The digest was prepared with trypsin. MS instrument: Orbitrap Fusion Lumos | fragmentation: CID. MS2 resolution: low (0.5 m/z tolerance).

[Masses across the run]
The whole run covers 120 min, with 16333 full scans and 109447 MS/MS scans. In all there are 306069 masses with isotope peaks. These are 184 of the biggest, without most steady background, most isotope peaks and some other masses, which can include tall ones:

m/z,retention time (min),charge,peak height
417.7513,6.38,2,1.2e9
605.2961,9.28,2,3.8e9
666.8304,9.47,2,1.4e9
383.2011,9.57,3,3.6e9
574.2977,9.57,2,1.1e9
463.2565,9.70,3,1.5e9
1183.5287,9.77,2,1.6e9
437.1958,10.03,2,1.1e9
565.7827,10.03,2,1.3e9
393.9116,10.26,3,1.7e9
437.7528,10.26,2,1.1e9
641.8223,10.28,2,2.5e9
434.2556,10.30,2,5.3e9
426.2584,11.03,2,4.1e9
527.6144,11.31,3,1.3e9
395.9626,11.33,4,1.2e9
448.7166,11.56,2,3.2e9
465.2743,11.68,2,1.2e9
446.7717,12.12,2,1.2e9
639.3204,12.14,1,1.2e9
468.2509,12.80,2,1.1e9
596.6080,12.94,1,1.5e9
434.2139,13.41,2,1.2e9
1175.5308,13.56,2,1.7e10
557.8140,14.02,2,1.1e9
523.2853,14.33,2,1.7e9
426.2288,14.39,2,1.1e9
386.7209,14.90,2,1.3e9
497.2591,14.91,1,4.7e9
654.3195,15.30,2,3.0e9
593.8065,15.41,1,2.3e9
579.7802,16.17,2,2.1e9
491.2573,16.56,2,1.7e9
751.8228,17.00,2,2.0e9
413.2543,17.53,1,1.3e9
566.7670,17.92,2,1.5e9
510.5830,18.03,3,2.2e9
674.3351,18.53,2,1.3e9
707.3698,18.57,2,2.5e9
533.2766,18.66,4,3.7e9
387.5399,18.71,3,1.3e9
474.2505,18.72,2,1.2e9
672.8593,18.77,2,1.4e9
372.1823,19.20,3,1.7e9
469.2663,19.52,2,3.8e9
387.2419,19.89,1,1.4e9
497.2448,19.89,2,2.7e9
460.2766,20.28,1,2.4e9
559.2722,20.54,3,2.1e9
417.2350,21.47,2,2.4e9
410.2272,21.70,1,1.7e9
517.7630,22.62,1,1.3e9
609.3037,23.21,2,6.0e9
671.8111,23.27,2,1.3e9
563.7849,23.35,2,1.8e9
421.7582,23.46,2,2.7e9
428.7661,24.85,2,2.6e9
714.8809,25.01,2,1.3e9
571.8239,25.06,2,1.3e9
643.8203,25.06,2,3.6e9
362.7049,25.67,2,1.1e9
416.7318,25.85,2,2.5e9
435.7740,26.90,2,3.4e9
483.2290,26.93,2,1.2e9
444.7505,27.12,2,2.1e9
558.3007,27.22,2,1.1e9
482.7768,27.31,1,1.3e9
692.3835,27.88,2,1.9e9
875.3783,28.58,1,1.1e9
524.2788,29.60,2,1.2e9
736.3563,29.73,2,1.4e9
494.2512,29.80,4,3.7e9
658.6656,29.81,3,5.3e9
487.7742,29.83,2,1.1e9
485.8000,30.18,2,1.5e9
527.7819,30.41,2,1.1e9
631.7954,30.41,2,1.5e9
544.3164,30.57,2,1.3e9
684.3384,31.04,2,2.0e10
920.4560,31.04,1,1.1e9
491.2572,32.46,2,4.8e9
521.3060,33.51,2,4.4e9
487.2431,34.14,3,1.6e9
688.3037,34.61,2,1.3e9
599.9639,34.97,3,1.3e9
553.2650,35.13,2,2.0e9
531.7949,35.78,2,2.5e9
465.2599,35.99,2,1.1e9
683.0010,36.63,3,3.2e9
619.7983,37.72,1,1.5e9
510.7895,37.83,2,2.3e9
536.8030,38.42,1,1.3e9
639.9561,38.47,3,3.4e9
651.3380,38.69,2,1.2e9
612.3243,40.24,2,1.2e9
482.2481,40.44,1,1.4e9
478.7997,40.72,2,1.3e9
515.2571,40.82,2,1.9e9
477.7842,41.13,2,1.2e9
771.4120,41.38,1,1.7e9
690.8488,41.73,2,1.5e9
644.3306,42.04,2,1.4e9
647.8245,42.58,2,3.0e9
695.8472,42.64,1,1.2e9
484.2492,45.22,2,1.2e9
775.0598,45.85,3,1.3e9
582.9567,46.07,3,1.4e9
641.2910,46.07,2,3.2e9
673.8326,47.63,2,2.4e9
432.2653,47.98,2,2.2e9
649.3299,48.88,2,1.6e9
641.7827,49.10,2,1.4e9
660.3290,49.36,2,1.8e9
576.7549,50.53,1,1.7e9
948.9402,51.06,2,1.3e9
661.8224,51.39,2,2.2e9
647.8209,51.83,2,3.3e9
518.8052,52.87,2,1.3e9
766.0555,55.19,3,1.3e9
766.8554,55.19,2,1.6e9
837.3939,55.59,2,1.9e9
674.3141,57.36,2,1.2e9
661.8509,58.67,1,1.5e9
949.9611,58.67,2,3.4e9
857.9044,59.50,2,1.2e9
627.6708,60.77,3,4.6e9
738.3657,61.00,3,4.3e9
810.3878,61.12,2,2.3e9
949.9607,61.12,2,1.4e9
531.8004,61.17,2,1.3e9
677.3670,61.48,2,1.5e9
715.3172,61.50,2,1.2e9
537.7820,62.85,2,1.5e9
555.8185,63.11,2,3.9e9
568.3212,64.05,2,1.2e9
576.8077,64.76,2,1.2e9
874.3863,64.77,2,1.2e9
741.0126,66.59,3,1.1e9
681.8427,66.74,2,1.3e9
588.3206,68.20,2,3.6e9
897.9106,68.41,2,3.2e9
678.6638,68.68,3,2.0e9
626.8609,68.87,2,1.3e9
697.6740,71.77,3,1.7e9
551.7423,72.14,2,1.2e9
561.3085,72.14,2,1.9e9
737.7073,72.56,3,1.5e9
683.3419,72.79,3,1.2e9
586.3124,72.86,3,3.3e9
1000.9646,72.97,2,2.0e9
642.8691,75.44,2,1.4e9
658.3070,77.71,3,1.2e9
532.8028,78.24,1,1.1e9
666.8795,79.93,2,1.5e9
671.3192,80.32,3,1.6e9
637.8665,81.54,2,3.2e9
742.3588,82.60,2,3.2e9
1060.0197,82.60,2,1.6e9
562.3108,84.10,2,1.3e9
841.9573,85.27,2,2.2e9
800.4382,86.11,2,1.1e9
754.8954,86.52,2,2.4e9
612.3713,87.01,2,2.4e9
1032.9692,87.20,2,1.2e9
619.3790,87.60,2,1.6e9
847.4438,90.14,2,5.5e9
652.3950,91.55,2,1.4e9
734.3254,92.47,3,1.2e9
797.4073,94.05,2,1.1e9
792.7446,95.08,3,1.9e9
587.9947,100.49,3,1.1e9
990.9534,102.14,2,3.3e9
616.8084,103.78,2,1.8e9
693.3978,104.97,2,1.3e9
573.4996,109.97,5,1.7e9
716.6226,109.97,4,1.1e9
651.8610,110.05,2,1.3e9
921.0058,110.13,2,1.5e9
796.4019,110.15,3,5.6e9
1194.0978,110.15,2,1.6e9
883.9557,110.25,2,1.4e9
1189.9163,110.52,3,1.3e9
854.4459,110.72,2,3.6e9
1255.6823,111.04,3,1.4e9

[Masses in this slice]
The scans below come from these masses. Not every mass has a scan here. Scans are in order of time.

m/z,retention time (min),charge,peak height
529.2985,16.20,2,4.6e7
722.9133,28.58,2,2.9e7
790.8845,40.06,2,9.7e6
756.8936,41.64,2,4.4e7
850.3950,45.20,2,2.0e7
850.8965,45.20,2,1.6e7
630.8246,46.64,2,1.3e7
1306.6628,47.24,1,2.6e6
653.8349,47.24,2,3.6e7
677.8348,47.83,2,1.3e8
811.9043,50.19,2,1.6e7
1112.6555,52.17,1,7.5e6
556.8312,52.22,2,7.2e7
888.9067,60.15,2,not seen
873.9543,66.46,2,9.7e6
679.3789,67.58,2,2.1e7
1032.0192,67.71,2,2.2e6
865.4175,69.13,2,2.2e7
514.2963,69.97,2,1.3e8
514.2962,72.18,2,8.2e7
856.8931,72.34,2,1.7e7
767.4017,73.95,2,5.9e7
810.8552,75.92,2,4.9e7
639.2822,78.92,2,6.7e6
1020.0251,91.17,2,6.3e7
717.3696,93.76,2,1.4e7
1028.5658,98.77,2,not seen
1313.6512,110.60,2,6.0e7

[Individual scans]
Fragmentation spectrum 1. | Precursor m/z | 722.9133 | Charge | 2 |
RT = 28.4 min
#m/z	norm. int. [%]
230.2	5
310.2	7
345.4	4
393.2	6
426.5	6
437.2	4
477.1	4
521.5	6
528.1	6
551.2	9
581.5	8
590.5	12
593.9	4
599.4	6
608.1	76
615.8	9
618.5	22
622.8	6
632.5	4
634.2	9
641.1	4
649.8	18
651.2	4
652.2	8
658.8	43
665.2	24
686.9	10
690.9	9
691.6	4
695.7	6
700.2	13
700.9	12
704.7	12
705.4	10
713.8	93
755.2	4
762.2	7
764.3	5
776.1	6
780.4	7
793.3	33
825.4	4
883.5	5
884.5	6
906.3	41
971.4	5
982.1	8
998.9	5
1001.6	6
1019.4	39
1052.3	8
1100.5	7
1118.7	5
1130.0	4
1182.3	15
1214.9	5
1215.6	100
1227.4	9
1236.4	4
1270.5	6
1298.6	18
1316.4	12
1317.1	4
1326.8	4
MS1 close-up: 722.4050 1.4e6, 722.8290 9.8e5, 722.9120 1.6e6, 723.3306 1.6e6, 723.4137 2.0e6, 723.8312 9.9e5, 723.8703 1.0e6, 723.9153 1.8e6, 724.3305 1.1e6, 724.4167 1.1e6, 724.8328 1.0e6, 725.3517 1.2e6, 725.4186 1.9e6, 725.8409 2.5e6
Candidate sequences:
#1 KTPVLIQTSMGAAK: confident
Annotated peaks:
y5: 477.1
y7: 665.2
y8: 793.3
y9: 906.3
y10: 1019.4
y12: 1215.6
y12^2+: 608.1
y13: 1316.4
y13^2+: 658.8
b6: 652.2
b7: 780.4
b12: 1227.4
b13: 1298.6
y10-18: 1001.6
y11-18: 1100.5
b6-18: 634.2
b13^2+ or y13-18^2+: 649.8
precursor-18^2+: 713.8

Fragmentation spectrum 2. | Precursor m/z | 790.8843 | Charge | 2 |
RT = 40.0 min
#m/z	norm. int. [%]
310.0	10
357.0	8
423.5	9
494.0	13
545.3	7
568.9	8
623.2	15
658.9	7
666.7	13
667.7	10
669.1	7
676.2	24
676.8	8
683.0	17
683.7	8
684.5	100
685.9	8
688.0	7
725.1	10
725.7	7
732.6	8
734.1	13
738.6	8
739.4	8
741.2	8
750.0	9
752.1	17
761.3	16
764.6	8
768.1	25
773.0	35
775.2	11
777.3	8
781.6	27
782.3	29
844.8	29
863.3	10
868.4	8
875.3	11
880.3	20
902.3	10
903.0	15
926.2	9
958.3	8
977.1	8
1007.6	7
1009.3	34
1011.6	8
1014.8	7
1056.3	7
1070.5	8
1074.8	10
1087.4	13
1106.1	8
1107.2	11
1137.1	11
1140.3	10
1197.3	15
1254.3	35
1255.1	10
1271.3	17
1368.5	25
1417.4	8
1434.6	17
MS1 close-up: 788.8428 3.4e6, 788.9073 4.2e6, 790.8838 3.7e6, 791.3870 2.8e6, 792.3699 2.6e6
Candidate sequences:
#1 LVNGGMEQEEALYK: confident
Annotated peaks:
y4: 494.0
y5: 623.2
y6: 752.1
y7: 880.3
y8: 1009.3
y9: 1140.3
y10: 1197.3
y11: 1254.3
y12: 1368.5
y12^2+: 684.5
b9: 958.3
b10: 1087.4
b12: 1271.3
b13: 1434.6
y7-17: 863.3
b10-17: 1070.5
b13-17: 1417.4
y2 or b3-17: 310.0
y13^2+ or y6-18: 734.1
precursor-18^2+: 781.6

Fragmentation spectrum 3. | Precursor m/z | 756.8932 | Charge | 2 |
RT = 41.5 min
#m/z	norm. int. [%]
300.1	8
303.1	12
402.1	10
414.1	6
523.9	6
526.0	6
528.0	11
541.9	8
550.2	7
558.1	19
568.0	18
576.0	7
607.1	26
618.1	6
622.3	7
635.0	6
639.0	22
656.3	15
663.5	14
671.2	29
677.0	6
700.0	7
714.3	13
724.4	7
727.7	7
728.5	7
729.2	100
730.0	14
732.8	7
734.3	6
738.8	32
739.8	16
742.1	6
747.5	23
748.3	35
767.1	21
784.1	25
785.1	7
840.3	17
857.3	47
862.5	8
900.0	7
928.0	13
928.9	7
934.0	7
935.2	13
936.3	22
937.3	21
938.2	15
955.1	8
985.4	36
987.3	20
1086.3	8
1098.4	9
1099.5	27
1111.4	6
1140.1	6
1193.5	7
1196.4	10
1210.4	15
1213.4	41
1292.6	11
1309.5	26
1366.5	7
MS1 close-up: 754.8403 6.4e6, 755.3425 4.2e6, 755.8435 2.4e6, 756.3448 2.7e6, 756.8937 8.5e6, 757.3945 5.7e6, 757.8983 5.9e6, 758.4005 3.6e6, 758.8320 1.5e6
Candidate sequences:
#1 WLNNGAQPTEVVGK: confident
Annotated peaks:
y3: 303.1
y4: 402.1
y7: 729.2
y8: 857.3
y10: 985.4
y11: 1099.5
y11^2+: 550.2
y12: 1213.4
y12^2+: 607.1
b2: 300.1
b3: 414.1
b4: 528.0
b6: 656.3
b7: 784.1
b10: 1111.4
b11: 1210.4
b12: 1309.5
b13: 1366.5
y8-17: 840.3
y12-17: 1196.4
b5-17: 568.0
b6-17: 639.0
b7-17: 767.1
b11-17: 1193.5
b12-17: 1292.6
y7 isotope: 730.0
b7 isotope: 785.1

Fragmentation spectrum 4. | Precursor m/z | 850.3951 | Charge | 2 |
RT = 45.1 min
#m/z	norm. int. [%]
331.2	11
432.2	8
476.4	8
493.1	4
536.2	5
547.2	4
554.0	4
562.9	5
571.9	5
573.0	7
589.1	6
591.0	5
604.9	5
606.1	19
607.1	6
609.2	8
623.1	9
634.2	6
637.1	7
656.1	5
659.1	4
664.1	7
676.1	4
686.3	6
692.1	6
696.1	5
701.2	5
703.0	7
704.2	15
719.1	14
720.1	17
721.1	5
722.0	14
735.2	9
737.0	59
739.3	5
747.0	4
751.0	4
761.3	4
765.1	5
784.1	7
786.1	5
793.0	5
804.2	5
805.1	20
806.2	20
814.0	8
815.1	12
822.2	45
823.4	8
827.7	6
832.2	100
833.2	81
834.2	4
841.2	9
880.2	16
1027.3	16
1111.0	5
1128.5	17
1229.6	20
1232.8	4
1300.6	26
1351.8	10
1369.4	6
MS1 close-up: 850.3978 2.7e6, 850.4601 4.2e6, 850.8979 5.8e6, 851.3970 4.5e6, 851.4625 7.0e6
Candidate sequences:
#1 ENGVATTFSETMTPSK: confident
Annotated peaks:
y3: 331.2
y4: 432.2
y8: 880.2
y9: 1027.3
y10: 1128.5
y11: 1229.6
y12: 1300.6
b13: 1369.4
precursor-18^2+: 841.2

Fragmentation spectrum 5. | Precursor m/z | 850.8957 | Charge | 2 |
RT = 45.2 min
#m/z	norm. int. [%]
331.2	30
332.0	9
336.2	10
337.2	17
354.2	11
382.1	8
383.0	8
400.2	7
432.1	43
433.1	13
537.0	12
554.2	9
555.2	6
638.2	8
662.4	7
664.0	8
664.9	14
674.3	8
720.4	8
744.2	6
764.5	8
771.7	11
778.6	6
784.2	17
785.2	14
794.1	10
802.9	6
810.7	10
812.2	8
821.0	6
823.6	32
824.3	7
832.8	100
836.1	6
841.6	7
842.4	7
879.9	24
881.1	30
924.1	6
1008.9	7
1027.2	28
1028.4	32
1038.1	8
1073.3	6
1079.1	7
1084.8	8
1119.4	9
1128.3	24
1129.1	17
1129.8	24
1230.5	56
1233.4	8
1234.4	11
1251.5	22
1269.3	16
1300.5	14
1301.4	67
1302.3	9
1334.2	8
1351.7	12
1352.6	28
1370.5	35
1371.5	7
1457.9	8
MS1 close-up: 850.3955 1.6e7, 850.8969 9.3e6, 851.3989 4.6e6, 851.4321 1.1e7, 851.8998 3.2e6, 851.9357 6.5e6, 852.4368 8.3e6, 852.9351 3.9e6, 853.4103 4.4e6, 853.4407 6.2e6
Candidate sequences:
#1 ENGVATTFSETMTPSK isolated at M+1: probable
Annotated peaks:
y3: 331.2
y4: 432.1
y6: 664.0
y9: 1027.2
y10: 1128.3
y12: 1300.5
b4: 400.2
b4-18: 382.1
b6-18: 554.2
b11-18: 1119.4
b12-17: 1251.5
y4 isotope: 433.1
y10 isotope: 1129.1

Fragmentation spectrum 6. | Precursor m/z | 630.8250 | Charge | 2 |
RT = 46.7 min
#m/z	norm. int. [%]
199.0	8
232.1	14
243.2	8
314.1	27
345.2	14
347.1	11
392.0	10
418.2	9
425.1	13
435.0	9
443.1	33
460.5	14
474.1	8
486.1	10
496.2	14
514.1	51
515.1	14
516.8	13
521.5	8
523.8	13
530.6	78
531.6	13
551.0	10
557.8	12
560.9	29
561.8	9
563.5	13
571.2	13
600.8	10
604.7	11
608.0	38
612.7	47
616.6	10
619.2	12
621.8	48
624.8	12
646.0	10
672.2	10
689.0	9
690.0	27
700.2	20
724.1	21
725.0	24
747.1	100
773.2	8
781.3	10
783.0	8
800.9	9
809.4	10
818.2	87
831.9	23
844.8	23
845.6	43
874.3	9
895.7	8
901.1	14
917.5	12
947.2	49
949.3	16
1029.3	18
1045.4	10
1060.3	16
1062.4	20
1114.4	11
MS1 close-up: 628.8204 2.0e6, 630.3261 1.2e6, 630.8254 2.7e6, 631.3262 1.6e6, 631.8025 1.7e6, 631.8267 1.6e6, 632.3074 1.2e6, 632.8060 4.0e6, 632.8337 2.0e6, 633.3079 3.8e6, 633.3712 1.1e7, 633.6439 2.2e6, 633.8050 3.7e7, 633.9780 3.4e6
Candidate sequences:
#1 SLLEAGETDLGR: confident
Annotated peaks:
y2: 232.1
y3: 345.2
y5: 560.9
y6: 690.0
y7: 747.1
y8: 818.2
y9: 947.2
y9^2+: 474.1
y10: 1060.3
y10^2+: 530.6
b3: 314.1
b4: 443.1
b5: 514.1
b6: 571.2
b7: 700.2
b10: 1029.3
b4-18: 425.1
b5-18: 496.2
a5: 486.1
y6-18 or a7: 672.2
precursor-18^2+: 621.8
b5 isotope: 515.1
y5 isotope: 561.8

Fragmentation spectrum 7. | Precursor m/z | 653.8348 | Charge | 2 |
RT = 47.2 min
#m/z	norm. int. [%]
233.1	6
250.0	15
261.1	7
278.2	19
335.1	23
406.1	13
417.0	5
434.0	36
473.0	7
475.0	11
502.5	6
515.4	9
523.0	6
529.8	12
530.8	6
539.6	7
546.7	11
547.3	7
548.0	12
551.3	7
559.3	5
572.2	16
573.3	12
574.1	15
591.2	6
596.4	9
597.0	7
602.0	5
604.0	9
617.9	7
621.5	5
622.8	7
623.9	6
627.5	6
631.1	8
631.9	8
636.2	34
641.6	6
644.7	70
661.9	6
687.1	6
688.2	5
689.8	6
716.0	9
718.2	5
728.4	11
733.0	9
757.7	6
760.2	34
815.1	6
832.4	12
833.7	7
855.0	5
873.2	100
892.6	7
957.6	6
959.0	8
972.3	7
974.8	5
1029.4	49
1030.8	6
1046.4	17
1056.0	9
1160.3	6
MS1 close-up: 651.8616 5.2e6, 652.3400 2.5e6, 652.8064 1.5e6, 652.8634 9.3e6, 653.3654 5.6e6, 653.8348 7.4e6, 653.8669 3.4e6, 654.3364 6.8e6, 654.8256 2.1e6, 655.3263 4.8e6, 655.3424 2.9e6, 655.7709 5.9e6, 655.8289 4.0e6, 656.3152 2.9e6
Candidate sequences:
#1 NYGVLDGIQEAK: confident
Annotated peaks:
y4: 475.0
y7: 760.2
y8: 873.2
y9: 972.3
y10: 1029.4
y10^2+: 515.4
b2: 278.2
b3: 335.1
b4: 434.0
b5: 547.3
b8: 832.4
b11: 1160.3
b2-17: 261.1
b4-17: 417.0
b8-17: 815.1
a2: 250.0
a4: 406.1
precursor-18^2+: 644.7

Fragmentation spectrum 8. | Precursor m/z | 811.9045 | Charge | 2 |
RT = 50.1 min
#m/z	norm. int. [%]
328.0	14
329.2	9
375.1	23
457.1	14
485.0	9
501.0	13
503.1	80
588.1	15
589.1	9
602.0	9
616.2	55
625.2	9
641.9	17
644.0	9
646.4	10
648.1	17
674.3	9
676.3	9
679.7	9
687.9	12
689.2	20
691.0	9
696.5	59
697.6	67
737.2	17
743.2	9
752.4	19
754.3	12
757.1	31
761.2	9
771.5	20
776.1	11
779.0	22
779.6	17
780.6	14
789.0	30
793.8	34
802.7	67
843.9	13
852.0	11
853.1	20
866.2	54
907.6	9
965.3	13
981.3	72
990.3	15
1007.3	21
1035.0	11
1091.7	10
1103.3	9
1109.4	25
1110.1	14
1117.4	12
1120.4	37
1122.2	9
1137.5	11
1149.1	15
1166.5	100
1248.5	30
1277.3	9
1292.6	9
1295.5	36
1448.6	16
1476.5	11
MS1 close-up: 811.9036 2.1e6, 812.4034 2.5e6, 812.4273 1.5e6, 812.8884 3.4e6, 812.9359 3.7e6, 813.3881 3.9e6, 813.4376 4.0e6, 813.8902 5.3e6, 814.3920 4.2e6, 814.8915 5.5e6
Candidate sequences:
#1 IDVEGQDSYIQTVR: confident
Annotated peaks:
y3: 375.1
y4: 503.1
y5: 616.2
y7: 866.2
y8: 981.3
y9: 1109.4
y10: 1166.5
y11: 1295.5
y12^2+: 697.6
b3: 328.0
b4: 457.1
b7: 757.1
b9: 1007.3
b10: 1120.4
b11: 1248.5
b13: 1448.6
b6-17: 625.2
b9-17: 990.3
b10-17: 1103.3
precursor-18^2+: 802.7

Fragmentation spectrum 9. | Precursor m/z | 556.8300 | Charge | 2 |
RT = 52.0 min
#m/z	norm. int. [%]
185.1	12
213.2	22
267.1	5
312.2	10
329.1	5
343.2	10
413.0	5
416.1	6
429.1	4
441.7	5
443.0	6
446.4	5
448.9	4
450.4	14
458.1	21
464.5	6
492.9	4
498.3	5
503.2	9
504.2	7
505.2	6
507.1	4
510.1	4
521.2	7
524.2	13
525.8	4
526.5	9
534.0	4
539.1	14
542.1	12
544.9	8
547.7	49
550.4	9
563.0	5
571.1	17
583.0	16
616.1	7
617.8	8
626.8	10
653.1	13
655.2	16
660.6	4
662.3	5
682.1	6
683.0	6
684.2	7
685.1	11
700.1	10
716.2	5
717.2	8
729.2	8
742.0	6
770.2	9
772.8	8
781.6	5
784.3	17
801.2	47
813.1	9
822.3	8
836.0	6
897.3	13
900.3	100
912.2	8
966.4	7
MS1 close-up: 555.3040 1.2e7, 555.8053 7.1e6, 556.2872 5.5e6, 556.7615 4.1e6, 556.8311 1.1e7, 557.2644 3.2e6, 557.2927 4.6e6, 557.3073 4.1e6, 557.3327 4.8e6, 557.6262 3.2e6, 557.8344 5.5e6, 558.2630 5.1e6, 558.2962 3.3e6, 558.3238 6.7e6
Candidate sequences:
#1 VIVTEIDPVK: confident
Annotated peaks:
y3: 343.2
y4: 458.1
y5: 571.1
y6: 700.1
y7: 801.2
y8: 900.3
y9^2+: 507.1
b2: 213.2
b3: 312.2
b4: 413.0
b5: 542.1
b6: 655.2
b7: 770.2
b9: 966.4
y7-17: 784.3
b5-18: 524.2
a2: 185.1
precursor-18^2+: 547.7

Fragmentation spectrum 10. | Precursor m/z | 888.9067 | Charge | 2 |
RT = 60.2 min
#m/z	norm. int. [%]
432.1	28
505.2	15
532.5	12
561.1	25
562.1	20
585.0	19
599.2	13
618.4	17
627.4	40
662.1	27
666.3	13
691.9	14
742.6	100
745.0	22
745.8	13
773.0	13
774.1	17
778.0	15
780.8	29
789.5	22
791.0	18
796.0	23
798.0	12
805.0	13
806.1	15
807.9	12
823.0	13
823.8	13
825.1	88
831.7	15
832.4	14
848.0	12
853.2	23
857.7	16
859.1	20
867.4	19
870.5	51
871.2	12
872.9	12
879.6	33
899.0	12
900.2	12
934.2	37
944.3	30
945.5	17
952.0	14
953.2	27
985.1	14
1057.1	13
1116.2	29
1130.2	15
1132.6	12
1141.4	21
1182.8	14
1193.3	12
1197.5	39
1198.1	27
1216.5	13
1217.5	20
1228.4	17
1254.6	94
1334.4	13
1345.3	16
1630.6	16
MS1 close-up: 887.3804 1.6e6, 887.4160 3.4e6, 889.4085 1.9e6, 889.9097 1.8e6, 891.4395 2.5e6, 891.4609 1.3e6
Candidate sequences:
#1 EYTEGPFQYTEGSIR: confident
Annotated peaks:
y4: 432.1
y5: 561.1
y6: 662.1
y7: 825.1
y8: 953.2
y10: 1197.5
y10^2+: 599.2
y11: 1254.6
y11^2+: 627.4
y13^2+: 742.6
b10: 1216.5
b11: 1345.3
y14-17: 1630.6
b7-18: 806.1
b8-18: 934.2
precursor-18^2+: 879.6

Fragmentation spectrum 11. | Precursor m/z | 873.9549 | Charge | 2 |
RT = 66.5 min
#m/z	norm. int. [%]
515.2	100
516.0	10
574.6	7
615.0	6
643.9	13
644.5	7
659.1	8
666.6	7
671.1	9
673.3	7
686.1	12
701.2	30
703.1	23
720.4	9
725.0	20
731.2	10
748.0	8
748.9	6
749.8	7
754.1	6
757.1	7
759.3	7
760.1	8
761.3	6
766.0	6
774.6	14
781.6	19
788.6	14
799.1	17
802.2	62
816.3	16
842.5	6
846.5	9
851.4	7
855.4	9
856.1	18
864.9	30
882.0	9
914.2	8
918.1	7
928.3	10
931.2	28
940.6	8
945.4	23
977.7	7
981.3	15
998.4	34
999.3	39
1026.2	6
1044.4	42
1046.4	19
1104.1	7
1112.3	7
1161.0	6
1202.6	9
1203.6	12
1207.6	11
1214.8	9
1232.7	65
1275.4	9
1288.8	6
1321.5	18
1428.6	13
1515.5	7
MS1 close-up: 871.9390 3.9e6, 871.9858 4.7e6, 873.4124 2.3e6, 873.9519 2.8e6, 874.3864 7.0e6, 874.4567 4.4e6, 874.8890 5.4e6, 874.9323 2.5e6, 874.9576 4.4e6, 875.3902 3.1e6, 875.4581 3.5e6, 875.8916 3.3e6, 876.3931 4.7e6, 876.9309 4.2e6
Candidate sequences:
#1 AIIQNYLETGEPVGSR: confident
Annotated peaks:
y5: 515.2
y7: 701.2
y8: 802.2
y9: 931.2
y10: 1044.4
y12: 1321.5
b6: 703.1
b7: 816.3
b8: 945.4
b9: 1046.4
b13: 1428.6
y9-17: 914.2
b6-17: 686.1
b8-17: 928.3
precursor-18^2+: 864.9
y5 isotope: 516.0

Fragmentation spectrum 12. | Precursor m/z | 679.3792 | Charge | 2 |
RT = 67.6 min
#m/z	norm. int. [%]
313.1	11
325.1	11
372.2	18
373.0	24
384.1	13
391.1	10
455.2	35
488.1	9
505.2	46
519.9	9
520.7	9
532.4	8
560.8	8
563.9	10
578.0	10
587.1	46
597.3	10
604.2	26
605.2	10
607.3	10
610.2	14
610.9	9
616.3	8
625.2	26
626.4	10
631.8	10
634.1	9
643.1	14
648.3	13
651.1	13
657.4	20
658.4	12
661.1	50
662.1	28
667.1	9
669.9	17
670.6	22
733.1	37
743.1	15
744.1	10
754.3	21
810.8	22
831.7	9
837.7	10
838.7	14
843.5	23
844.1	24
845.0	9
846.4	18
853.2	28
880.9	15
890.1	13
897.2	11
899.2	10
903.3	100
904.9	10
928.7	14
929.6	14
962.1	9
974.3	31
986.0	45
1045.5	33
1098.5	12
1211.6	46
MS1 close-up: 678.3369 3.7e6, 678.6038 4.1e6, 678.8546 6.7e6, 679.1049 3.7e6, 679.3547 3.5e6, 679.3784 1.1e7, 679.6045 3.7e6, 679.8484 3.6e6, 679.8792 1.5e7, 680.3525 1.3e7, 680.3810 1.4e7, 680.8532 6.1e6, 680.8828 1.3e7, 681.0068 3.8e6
Candidate sequences:
#1 MLKIHMVNMIK: possible
Annotated peaks:
y3: 391.1
y4: 505.2
y5: 604.2
b3: 373.0
b6: 754.3
b9: 1098.5
b10: 1211.6
y4-17: 488.1
precursor-18^2+: 670.6

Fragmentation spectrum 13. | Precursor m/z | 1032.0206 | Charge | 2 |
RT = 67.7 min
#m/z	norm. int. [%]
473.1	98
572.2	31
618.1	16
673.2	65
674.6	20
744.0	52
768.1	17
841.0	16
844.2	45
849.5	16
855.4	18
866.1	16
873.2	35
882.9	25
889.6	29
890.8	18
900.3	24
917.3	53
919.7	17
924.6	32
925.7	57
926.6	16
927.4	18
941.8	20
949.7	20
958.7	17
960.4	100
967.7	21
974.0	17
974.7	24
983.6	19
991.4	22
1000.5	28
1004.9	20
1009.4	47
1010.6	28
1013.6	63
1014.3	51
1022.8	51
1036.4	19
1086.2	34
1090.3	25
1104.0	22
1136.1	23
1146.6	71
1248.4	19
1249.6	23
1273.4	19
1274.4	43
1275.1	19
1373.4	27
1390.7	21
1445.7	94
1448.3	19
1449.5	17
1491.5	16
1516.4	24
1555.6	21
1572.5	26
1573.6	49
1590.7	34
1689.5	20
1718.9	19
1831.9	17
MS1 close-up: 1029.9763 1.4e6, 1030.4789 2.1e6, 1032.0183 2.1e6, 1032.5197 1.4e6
Candidate sequences:
#1 VLYNQGNQWSEATVQLGR: confident
Annotated peaks:
y4: 473.1
y5: 572.2
y6: 673.2
y7: 744.0
y8: 873.2
y9: 960.4
y10: 1146.6
y11: 1274.4
y13: 1445.7
y14: 1573.6
y15^2+: 844.2
y16^2+: 925.7
b5: 618.1
b8: 917.3
b12: 1390.7
b13: 1491.5
b14: 1590.7
b16: 1831.9
y14-18: 1555.6
b8-17: 900.3
b12-17: 1373.4
b14-18: 1572.5
precursor-18^2+: 1022.8

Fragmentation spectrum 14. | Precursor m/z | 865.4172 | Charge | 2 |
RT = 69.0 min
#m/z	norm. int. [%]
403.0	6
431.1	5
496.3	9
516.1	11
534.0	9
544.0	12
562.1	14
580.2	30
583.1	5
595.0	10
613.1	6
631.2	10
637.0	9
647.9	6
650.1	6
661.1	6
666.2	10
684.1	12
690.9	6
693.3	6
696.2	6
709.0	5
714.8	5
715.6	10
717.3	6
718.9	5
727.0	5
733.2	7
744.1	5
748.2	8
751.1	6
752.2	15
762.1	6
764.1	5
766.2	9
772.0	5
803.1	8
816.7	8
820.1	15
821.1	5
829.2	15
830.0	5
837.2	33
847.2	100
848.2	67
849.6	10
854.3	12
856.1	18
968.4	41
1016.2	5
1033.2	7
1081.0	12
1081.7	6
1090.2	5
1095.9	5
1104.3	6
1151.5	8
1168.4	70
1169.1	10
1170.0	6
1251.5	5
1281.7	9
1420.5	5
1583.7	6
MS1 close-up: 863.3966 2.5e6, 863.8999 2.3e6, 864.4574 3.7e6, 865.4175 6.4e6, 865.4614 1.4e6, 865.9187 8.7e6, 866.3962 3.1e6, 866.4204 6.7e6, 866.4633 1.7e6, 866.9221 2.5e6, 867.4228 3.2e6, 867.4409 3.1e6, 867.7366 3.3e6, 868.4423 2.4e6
Candidate sequences:
#1 EGDFISLNGTTGEVYK: confident
Annotated peaks:
y5: 595.0
y6: 696.2
y8: 854.3
y9: 968.4
y11: 1168.4
y12: 1281.7
y13^2+: 714.8
b5: 562.1
b7: 762.1
b14: 1420.5
y8-17: 837.2
y11-17: 1151.5
b4-18: 431.1
b5-18: 544.0
b6-18: 631.2
b7-18: 744.1
b10-18: 1016.2
a5: 534.0
precursor-18^2+: 856.1

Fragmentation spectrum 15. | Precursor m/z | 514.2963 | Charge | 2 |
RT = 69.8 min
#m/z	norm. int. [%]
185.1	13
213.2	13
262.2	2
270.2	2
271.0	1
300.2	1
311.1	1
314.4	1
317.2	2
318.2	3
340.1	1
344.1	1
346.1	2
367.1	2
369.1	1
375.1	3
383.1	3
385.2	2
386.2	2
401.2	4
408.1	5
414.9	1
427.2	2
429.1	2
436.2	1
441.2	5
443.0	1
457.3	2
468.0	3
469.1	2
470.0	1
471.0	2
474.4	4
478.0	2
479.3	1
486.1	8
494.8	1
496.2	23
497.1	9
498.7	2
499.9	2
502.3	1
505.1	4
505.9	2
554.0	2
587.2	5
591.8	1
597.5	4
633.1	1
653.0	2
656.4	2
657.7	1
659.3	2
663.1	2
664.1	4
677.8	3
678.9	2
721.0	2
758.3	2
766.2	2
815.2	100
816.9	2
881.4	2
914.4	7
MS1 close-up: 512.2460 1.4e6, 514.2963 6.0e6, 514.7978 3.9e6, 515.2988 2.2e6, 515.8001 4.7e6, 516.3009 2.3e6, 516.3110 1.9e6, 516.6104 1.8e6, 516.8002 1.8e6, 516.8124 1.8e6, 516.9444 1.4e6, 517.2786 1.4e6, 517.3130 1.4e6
Candidate sequences:
#1 IVC[Nethylmaleimide]LVLDK: confident
Annotated peaks:
y3: 375.1
y4: 474.4
y5: 587.2
y6: 815.2
y6^2+: 408.1
y7: 914.4
b2: 213.2
b3: 441.2
b6: 766.2
b7: 881.4
a2: 185.1
precursor-18^2+: 505.1

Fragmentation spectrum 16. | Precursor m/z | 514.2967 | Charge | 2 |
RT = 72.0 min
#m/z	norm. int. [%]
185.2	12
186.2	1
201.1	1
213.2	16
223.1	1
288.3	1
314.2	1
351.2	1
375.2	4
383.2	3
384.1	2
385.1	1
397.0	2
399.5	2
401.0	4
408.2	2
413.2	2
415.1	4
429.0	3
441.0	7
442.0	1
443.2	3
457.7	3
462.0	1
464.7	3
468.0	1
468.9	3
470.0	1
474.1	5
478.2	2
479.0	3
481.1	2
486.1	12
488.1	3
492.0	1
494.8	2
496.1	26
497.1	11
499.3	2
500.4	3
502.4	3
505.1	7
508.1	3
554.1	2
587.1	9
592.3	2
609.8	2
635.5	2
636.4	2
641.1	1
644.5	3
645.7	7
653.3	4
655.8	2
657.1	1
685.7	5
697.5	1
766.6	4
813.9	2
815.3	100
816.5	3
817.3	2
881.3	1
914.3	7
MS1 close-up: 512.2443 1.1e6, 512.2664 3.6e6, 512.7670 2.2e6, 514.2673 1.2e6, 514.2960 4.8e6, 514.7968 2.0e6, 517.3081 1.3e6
The same precursor as scan 15, but 2 min later. Shared peaks include scan 15's b2, b3, y3, y4, y5, y6, y6^2+ and y7.
Candidate sequences:
#1 IVC[Nethylmaleimide]LVLDK: confident
Annotated peaks:
y3: 375.2
y4: 474.1
y5: 587.1
y6: 815.3
y6^2+: 408.2
y7: 914.3
y7^2+: 457.7
b2: 213.2
b3: 441.0
b5: 653.3
a2: 185.2
a3: 413.2
precursor-18^2+: 505.1
b3 isotope: 442.0

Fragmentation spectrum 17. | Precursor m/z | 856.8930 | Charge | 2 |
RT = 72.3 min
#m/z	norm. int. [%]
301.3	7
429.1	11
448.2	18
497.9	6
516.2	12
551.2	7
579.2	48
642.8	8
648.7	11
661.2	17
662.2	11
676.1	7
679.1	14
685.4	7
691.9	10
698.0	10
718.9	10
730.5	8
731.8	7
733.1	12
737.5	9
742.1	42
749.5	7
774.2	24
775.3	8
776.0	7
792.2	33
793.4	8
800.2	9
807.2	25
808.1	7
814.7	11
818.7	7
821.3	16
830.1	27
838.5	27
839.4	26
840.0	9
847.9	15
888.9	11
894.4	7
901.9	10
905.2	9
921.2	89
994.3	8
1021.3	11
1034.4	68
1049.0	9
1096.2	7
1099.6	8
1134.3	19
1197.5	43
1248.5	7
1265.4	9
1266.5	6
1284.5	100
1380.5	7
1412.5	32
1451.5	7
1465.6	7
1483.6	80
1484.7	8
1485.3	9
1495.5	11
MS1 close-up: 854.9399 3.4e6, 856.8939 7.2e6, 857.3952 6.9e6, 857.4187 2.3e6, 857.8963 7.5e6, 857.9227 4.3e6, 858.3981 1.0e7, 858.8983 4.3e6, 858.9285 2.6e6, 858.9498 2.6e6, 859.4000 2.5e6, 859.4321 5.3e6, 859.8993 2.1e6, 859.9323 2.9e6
Candidate sequences:
#1 TQAQSFINDIM[Oxidation]DDAK: confident
Annotated peaks:
y4: 448.2
y10: 1197.5
y11: 1284.5
y11^2+: 642.8
y12: 1412.5
y13: 1483.6
y13^2+: 742.1
b3: 301.3
b4: 429.1
b5: 516.2
b11: 1265.4
b12: 1380.5
b13: 1495.5
y13-18: 1465.6
b5-18: 497.9
b11-17: 1248.5
precursor-18^2+: 847.9
y13 isotope: 1484.7

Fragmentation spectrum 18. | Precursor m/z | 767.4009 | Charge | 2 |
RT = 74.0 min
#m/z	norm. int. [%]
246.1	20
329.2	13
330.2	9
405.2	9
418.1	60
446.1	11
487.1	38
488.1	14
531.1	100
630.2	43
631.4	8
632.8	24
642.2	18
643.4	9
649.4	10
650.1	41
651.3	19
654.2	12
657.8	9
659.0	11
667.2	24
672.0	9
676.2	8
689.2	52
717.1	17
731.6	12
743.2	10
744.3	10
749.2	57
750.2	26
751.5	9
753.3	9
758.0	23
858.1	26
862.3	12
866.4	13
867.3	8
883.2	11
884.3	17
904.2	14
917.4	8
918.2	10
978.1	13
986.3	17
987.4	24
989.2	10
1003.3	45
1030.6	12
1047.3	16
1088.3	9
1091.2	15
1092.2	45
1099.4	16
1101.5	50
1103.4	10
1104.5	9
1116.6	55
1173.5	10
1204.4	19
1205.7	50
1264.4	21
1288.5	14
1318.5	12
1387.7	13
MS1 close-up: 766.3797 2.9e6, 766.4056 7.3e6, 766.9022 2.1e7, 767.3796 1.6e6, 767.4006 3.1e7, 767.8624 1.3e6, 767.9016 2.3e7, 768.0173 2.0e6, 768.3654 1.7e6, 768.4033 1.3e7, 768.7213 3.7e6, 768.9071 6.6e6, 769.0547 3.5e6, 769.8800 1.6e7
Candidate sequences:
#1 GVLYNEDLVLGDAR: confident
Annotated peaks:
y2: 246.1
y4: 418.1
y5: 531.1
y6: 630.2
y7: 743.2
y8: 858.1
y9: 987.4
y10: 1101.5
y11: 1264.4
y11^2+: 632.8
y12^2+: 689.2
b6: 676.2
b8: 904.2
b9: 1003.3
b10: 1116.6
b11: 1173.5
b12: 1288.5
b9-17: 986.3
b10-17: 1099.4
a4: 405.2
y6 isotope: 631.4

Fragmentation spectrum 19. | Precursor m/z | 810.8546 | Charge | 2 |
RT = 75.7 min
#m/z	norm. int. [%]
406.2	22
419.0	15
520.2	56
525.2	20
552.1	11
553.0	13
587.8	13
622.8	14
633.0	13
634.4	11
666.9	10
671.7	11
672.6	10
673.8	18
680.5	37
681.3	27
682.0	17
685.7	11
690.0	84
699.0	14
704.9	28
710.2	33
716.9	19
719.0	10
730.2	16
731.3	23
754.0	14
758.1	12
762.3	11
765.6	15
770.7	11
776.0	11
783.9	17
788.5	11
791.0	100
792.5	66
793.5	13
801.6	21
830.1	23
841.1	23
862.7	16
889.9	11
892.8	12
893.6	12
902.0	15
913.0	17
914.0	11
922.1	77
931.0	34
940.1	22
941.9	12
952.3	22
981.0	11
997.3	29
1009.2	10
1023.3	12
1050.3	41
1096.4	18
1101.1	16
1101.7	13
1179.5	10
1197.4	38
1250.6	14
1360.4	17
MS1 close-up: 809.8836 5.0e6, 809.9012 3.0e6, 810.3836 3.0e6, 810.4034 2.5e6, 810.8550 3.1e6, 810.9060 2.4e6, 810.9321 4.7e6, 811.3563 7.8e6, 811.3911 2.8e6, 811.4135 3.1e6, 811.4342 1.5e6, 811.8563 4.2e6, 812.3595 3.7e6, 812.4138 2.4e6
Candidate sequences:
#1 EMYFQMTGLTEDR: confident
Annotated peaks:
y3: 419.0
y4: 520.2
y5: 633.0
y6: 690.0
y7: 791.0
y8: 922.1
y9: 1050.3
y10: 1197.4
y11: 1360.4
y11^2+: 680.5
b5: 699.0
b6: 830.1
b7: 931.0
b9: 1101.1
b4-18: 553.0
b5-17: 682.0
precursor-18^2+: 801.6

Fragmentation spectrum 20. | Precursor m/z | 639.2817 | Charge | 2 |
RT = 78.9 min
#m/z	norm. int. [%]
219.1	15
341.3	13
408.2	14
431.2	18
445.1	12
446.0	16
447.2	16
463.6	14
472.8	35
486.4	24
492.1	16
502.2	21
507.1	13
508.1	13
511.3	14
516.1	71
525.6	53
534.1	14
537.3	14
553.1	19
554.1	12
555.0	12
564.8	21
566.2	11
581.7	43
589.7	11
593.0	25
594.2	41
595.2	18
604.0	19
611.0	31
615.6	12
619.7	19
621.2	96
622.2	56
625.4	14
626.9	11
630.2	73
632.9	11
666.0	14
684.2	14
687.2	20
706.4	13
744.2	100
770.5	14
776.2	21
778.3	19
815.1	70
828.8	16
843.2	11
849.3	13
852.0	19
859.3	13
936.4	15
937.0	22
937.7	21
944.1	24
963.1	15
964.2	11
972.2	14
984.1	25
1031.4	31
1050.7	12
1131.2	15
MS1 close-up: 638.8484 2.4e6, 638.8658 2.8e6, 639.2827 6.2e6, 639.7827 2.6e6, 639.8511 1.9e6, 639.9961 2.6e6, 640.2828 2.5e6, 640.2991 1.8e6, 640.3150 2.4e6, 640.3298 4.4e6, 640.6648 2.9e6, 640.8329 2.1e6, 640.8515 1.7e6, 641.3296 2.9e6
Candidate sequences:
#1 DMSEAGGQAHFK: confident
Annotated peaks:
y3: 431.2
y4: 502.2
y6: 687.2
y7: 744.2
y8: 815.1
y8^2+: 408.2
y9^2+: 472.8
y10: 1031.4
y11^2+: 581.7
b5: 534.1
b8: 776.2
b10: 984.1
b11: 1131.2
b4-18: 445.1
a2: 219.1
y10^2+ or b5-18: 516.1

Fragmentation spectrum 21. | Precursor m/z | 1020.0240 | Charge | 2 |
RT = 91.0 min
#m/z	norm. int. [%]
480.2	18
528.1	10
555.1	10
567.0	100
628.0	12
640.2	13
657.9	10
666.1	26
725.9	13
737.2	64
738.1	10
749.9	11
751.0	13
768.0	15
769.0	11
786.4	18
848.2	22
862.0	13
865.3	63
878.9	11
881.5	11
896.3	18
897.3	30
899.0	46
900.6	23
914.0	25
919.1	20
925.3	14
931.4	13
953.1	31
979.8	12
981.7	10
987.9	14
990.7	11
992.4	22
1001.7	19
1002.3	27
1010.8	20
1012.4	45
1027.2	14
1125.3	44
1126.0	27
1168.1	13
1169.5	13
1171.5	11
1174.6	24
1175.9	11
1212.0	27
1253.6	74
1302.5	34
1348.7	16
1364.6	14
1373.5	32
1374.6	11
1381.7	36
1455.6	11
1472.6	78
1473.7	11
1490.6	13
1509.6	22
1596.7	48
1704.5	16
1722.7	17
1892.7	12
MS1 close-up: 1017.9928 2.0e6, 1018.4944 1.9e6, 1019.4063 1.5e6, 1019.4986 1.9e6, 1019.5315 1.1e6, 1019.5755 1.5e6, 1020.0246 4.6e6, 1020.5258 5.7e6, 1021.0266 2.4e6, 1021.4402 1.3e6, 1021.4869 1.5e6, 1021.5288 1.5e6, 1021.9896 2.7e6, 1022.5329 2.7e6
Candidate sequences:
#1 IEEASQQQIFQAVSYAVK: confident
Annotated peaks:
y4: 480.2
y5: 567.0
y6: 666.1
y7: 737.2
y8: 865.3
y9: 1012.4
y10: 1125.3
y11: 1253.6
y12: 1381.7
y13: 1509.6
y14: 1596.7
y16^2+: 899.0
b7: 786.4
b8: 914.0
b9: 1027.2
b10: 1174.6
b11: 1302.5
b12: 1373.5
b13: 1472.6
b15: 1722.7
b17: 1892.7
y12-17: 1364.6
b6-18: 640.2
b7-18: 768.0
b8-18: 896.3
b8-17: 897.3
b13-17: 1455.6
precursor-18^2+: 1010.8
y7 isotope: 738.1
b12 isotope: 1374.6
b13 isotope: 1473.7

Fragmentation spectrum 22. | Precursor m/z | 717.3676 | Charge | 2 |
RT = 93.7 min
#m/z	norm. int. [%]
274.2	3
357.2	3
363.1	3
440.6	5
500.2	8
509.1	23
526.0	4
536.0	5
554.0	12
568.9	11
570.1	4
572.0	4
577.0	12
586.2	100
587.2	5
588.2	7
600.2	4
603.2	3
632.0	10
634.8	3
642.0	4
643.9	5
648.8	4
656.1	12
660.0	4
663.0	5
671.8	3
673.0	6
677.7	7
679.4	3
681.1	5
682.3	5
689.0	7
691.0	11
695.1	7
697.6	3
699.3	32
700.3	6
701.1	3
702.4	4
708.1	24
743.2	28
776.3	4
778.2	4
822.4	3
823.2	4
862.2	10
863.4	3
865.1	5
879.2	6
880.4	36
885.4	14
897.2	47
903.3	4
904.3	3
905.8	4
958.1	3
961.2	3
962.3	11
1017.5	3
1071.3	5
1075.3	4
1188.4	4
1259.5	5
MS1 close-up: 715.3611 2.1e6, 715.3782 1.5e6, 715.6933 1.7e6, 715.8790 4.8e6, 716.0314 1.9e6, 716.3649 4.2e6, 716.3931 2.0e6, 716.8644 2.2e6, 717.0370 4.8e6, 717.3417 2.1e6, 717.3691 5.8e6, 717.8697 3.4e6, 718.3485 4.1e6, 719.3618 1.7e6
Candidate sequences:
#1 FDGPHHSSPLIAR: confident
Annotated peaks:
y5: 568.9
y6: 656.1
y7: 743.2
y8: 880.4
y8^2+: 440.6
y9^2+: 509.1
y11^2+: 586.2
b5: 554.0
b6: 691.0
b7: 778.2
b8: 865.1
b9: 962.3
b10: 1075.3
b11: 1188.4
b12: 1259.5
y8-18: 862.2
y9-18^2+: 500.2
y11-18^2+: 577.0
b5-18: 536.0
b6-18: 673.0
a5: 526.0
precursor-18^2+: 708.1

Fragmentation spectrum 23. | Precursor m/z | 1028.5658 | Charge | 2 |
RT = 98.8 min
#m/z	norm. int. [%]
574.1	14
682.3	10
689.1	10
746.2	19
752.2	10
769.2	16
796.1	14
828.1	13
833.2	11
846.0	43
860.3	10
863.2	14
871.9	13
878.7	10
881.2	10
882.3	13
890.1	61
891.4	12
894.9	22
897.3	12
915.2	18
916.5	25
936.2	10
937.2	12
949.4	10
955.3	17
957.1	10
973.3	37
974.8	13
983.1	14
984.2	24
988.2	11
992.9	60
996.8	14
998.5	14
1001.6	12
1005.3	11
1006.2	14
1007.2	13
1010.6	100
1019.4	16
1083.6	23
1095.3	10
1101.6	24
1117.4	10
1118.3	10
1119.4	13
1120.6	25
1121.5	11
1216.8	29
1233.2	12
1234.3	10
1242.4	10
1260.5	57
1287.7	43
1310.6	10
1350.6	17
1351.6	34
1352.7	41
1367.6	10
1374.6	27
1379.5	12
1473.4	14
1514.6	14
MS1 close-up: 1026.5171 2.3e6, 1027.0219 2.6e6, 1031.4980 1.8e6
Candidate sequences:
#1 LIVSENIADQGGITAALTAAK: probable
Annotated peaks:
y6: 574.1
y8: 746.2
y10: 916.5
y11: 973.3
y12: 1101.6
y14: 1287.7
y16: 1514.6
b7: 769.2
b9: 955.3
b13: 1310.6
b7-17: 752.2
b10 or y12-18: 1083.6
precursor-18^2+: 1019.4

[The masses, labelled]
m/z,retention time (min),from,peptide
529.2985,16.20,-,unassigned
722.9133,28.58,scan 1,KTPVLIQTSMGAAK
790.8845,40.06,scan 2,LVNGGMEQEEALYK
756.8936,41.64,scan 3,WLNNGAQPTEVVGK
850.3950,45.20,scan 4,ENGVATTFSETMTPSK
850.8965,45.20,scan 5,ENGVATTFSETMTPSK isolated at M+1
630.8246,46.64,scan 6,SLLEAGETDLGR
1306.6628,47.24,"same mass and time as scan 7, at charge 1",NYGVLDGIQEAK
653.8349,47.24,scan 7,NYGVLDGIQEAK
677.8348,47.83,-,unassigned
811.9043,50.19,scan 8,IDVEGQDSYIQTVR
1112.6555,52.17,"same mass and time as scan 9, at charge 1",VIVTEIDPVK
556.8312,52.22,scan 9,VIVTEIDPVK
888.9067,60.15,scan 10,EYTEGPFQYTEGSIR
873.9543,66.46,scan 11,AIIQNYLETGEPVGSR
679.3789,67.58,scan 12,MLKIHMVNMIK (only a guess)
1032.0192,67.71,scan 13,VLYNQGNQWSEATVQLGR
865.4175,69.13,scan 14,EGDFISLNGTTGEVYK
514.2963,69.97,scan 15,IVC[Nethylmaleimide]LVLDK
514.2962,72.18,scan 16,IVC[Nethylmaleimide]LVLDK
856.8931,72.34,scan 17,TQAQSFINDIM[Oxidation]DDAK
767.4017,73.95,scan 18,GVLYNEDLVLGDAR
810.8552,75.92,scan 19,EMYFQMTGLTEDR
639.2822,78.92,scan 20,DMSEAGGQAHFK
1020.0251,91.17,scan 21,IEEASQQQIFQAVSYAVK
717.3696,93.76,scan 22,FDGPHHSSPLIAR
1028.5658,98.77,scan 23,LIVSENIADQGGITAALTAAK
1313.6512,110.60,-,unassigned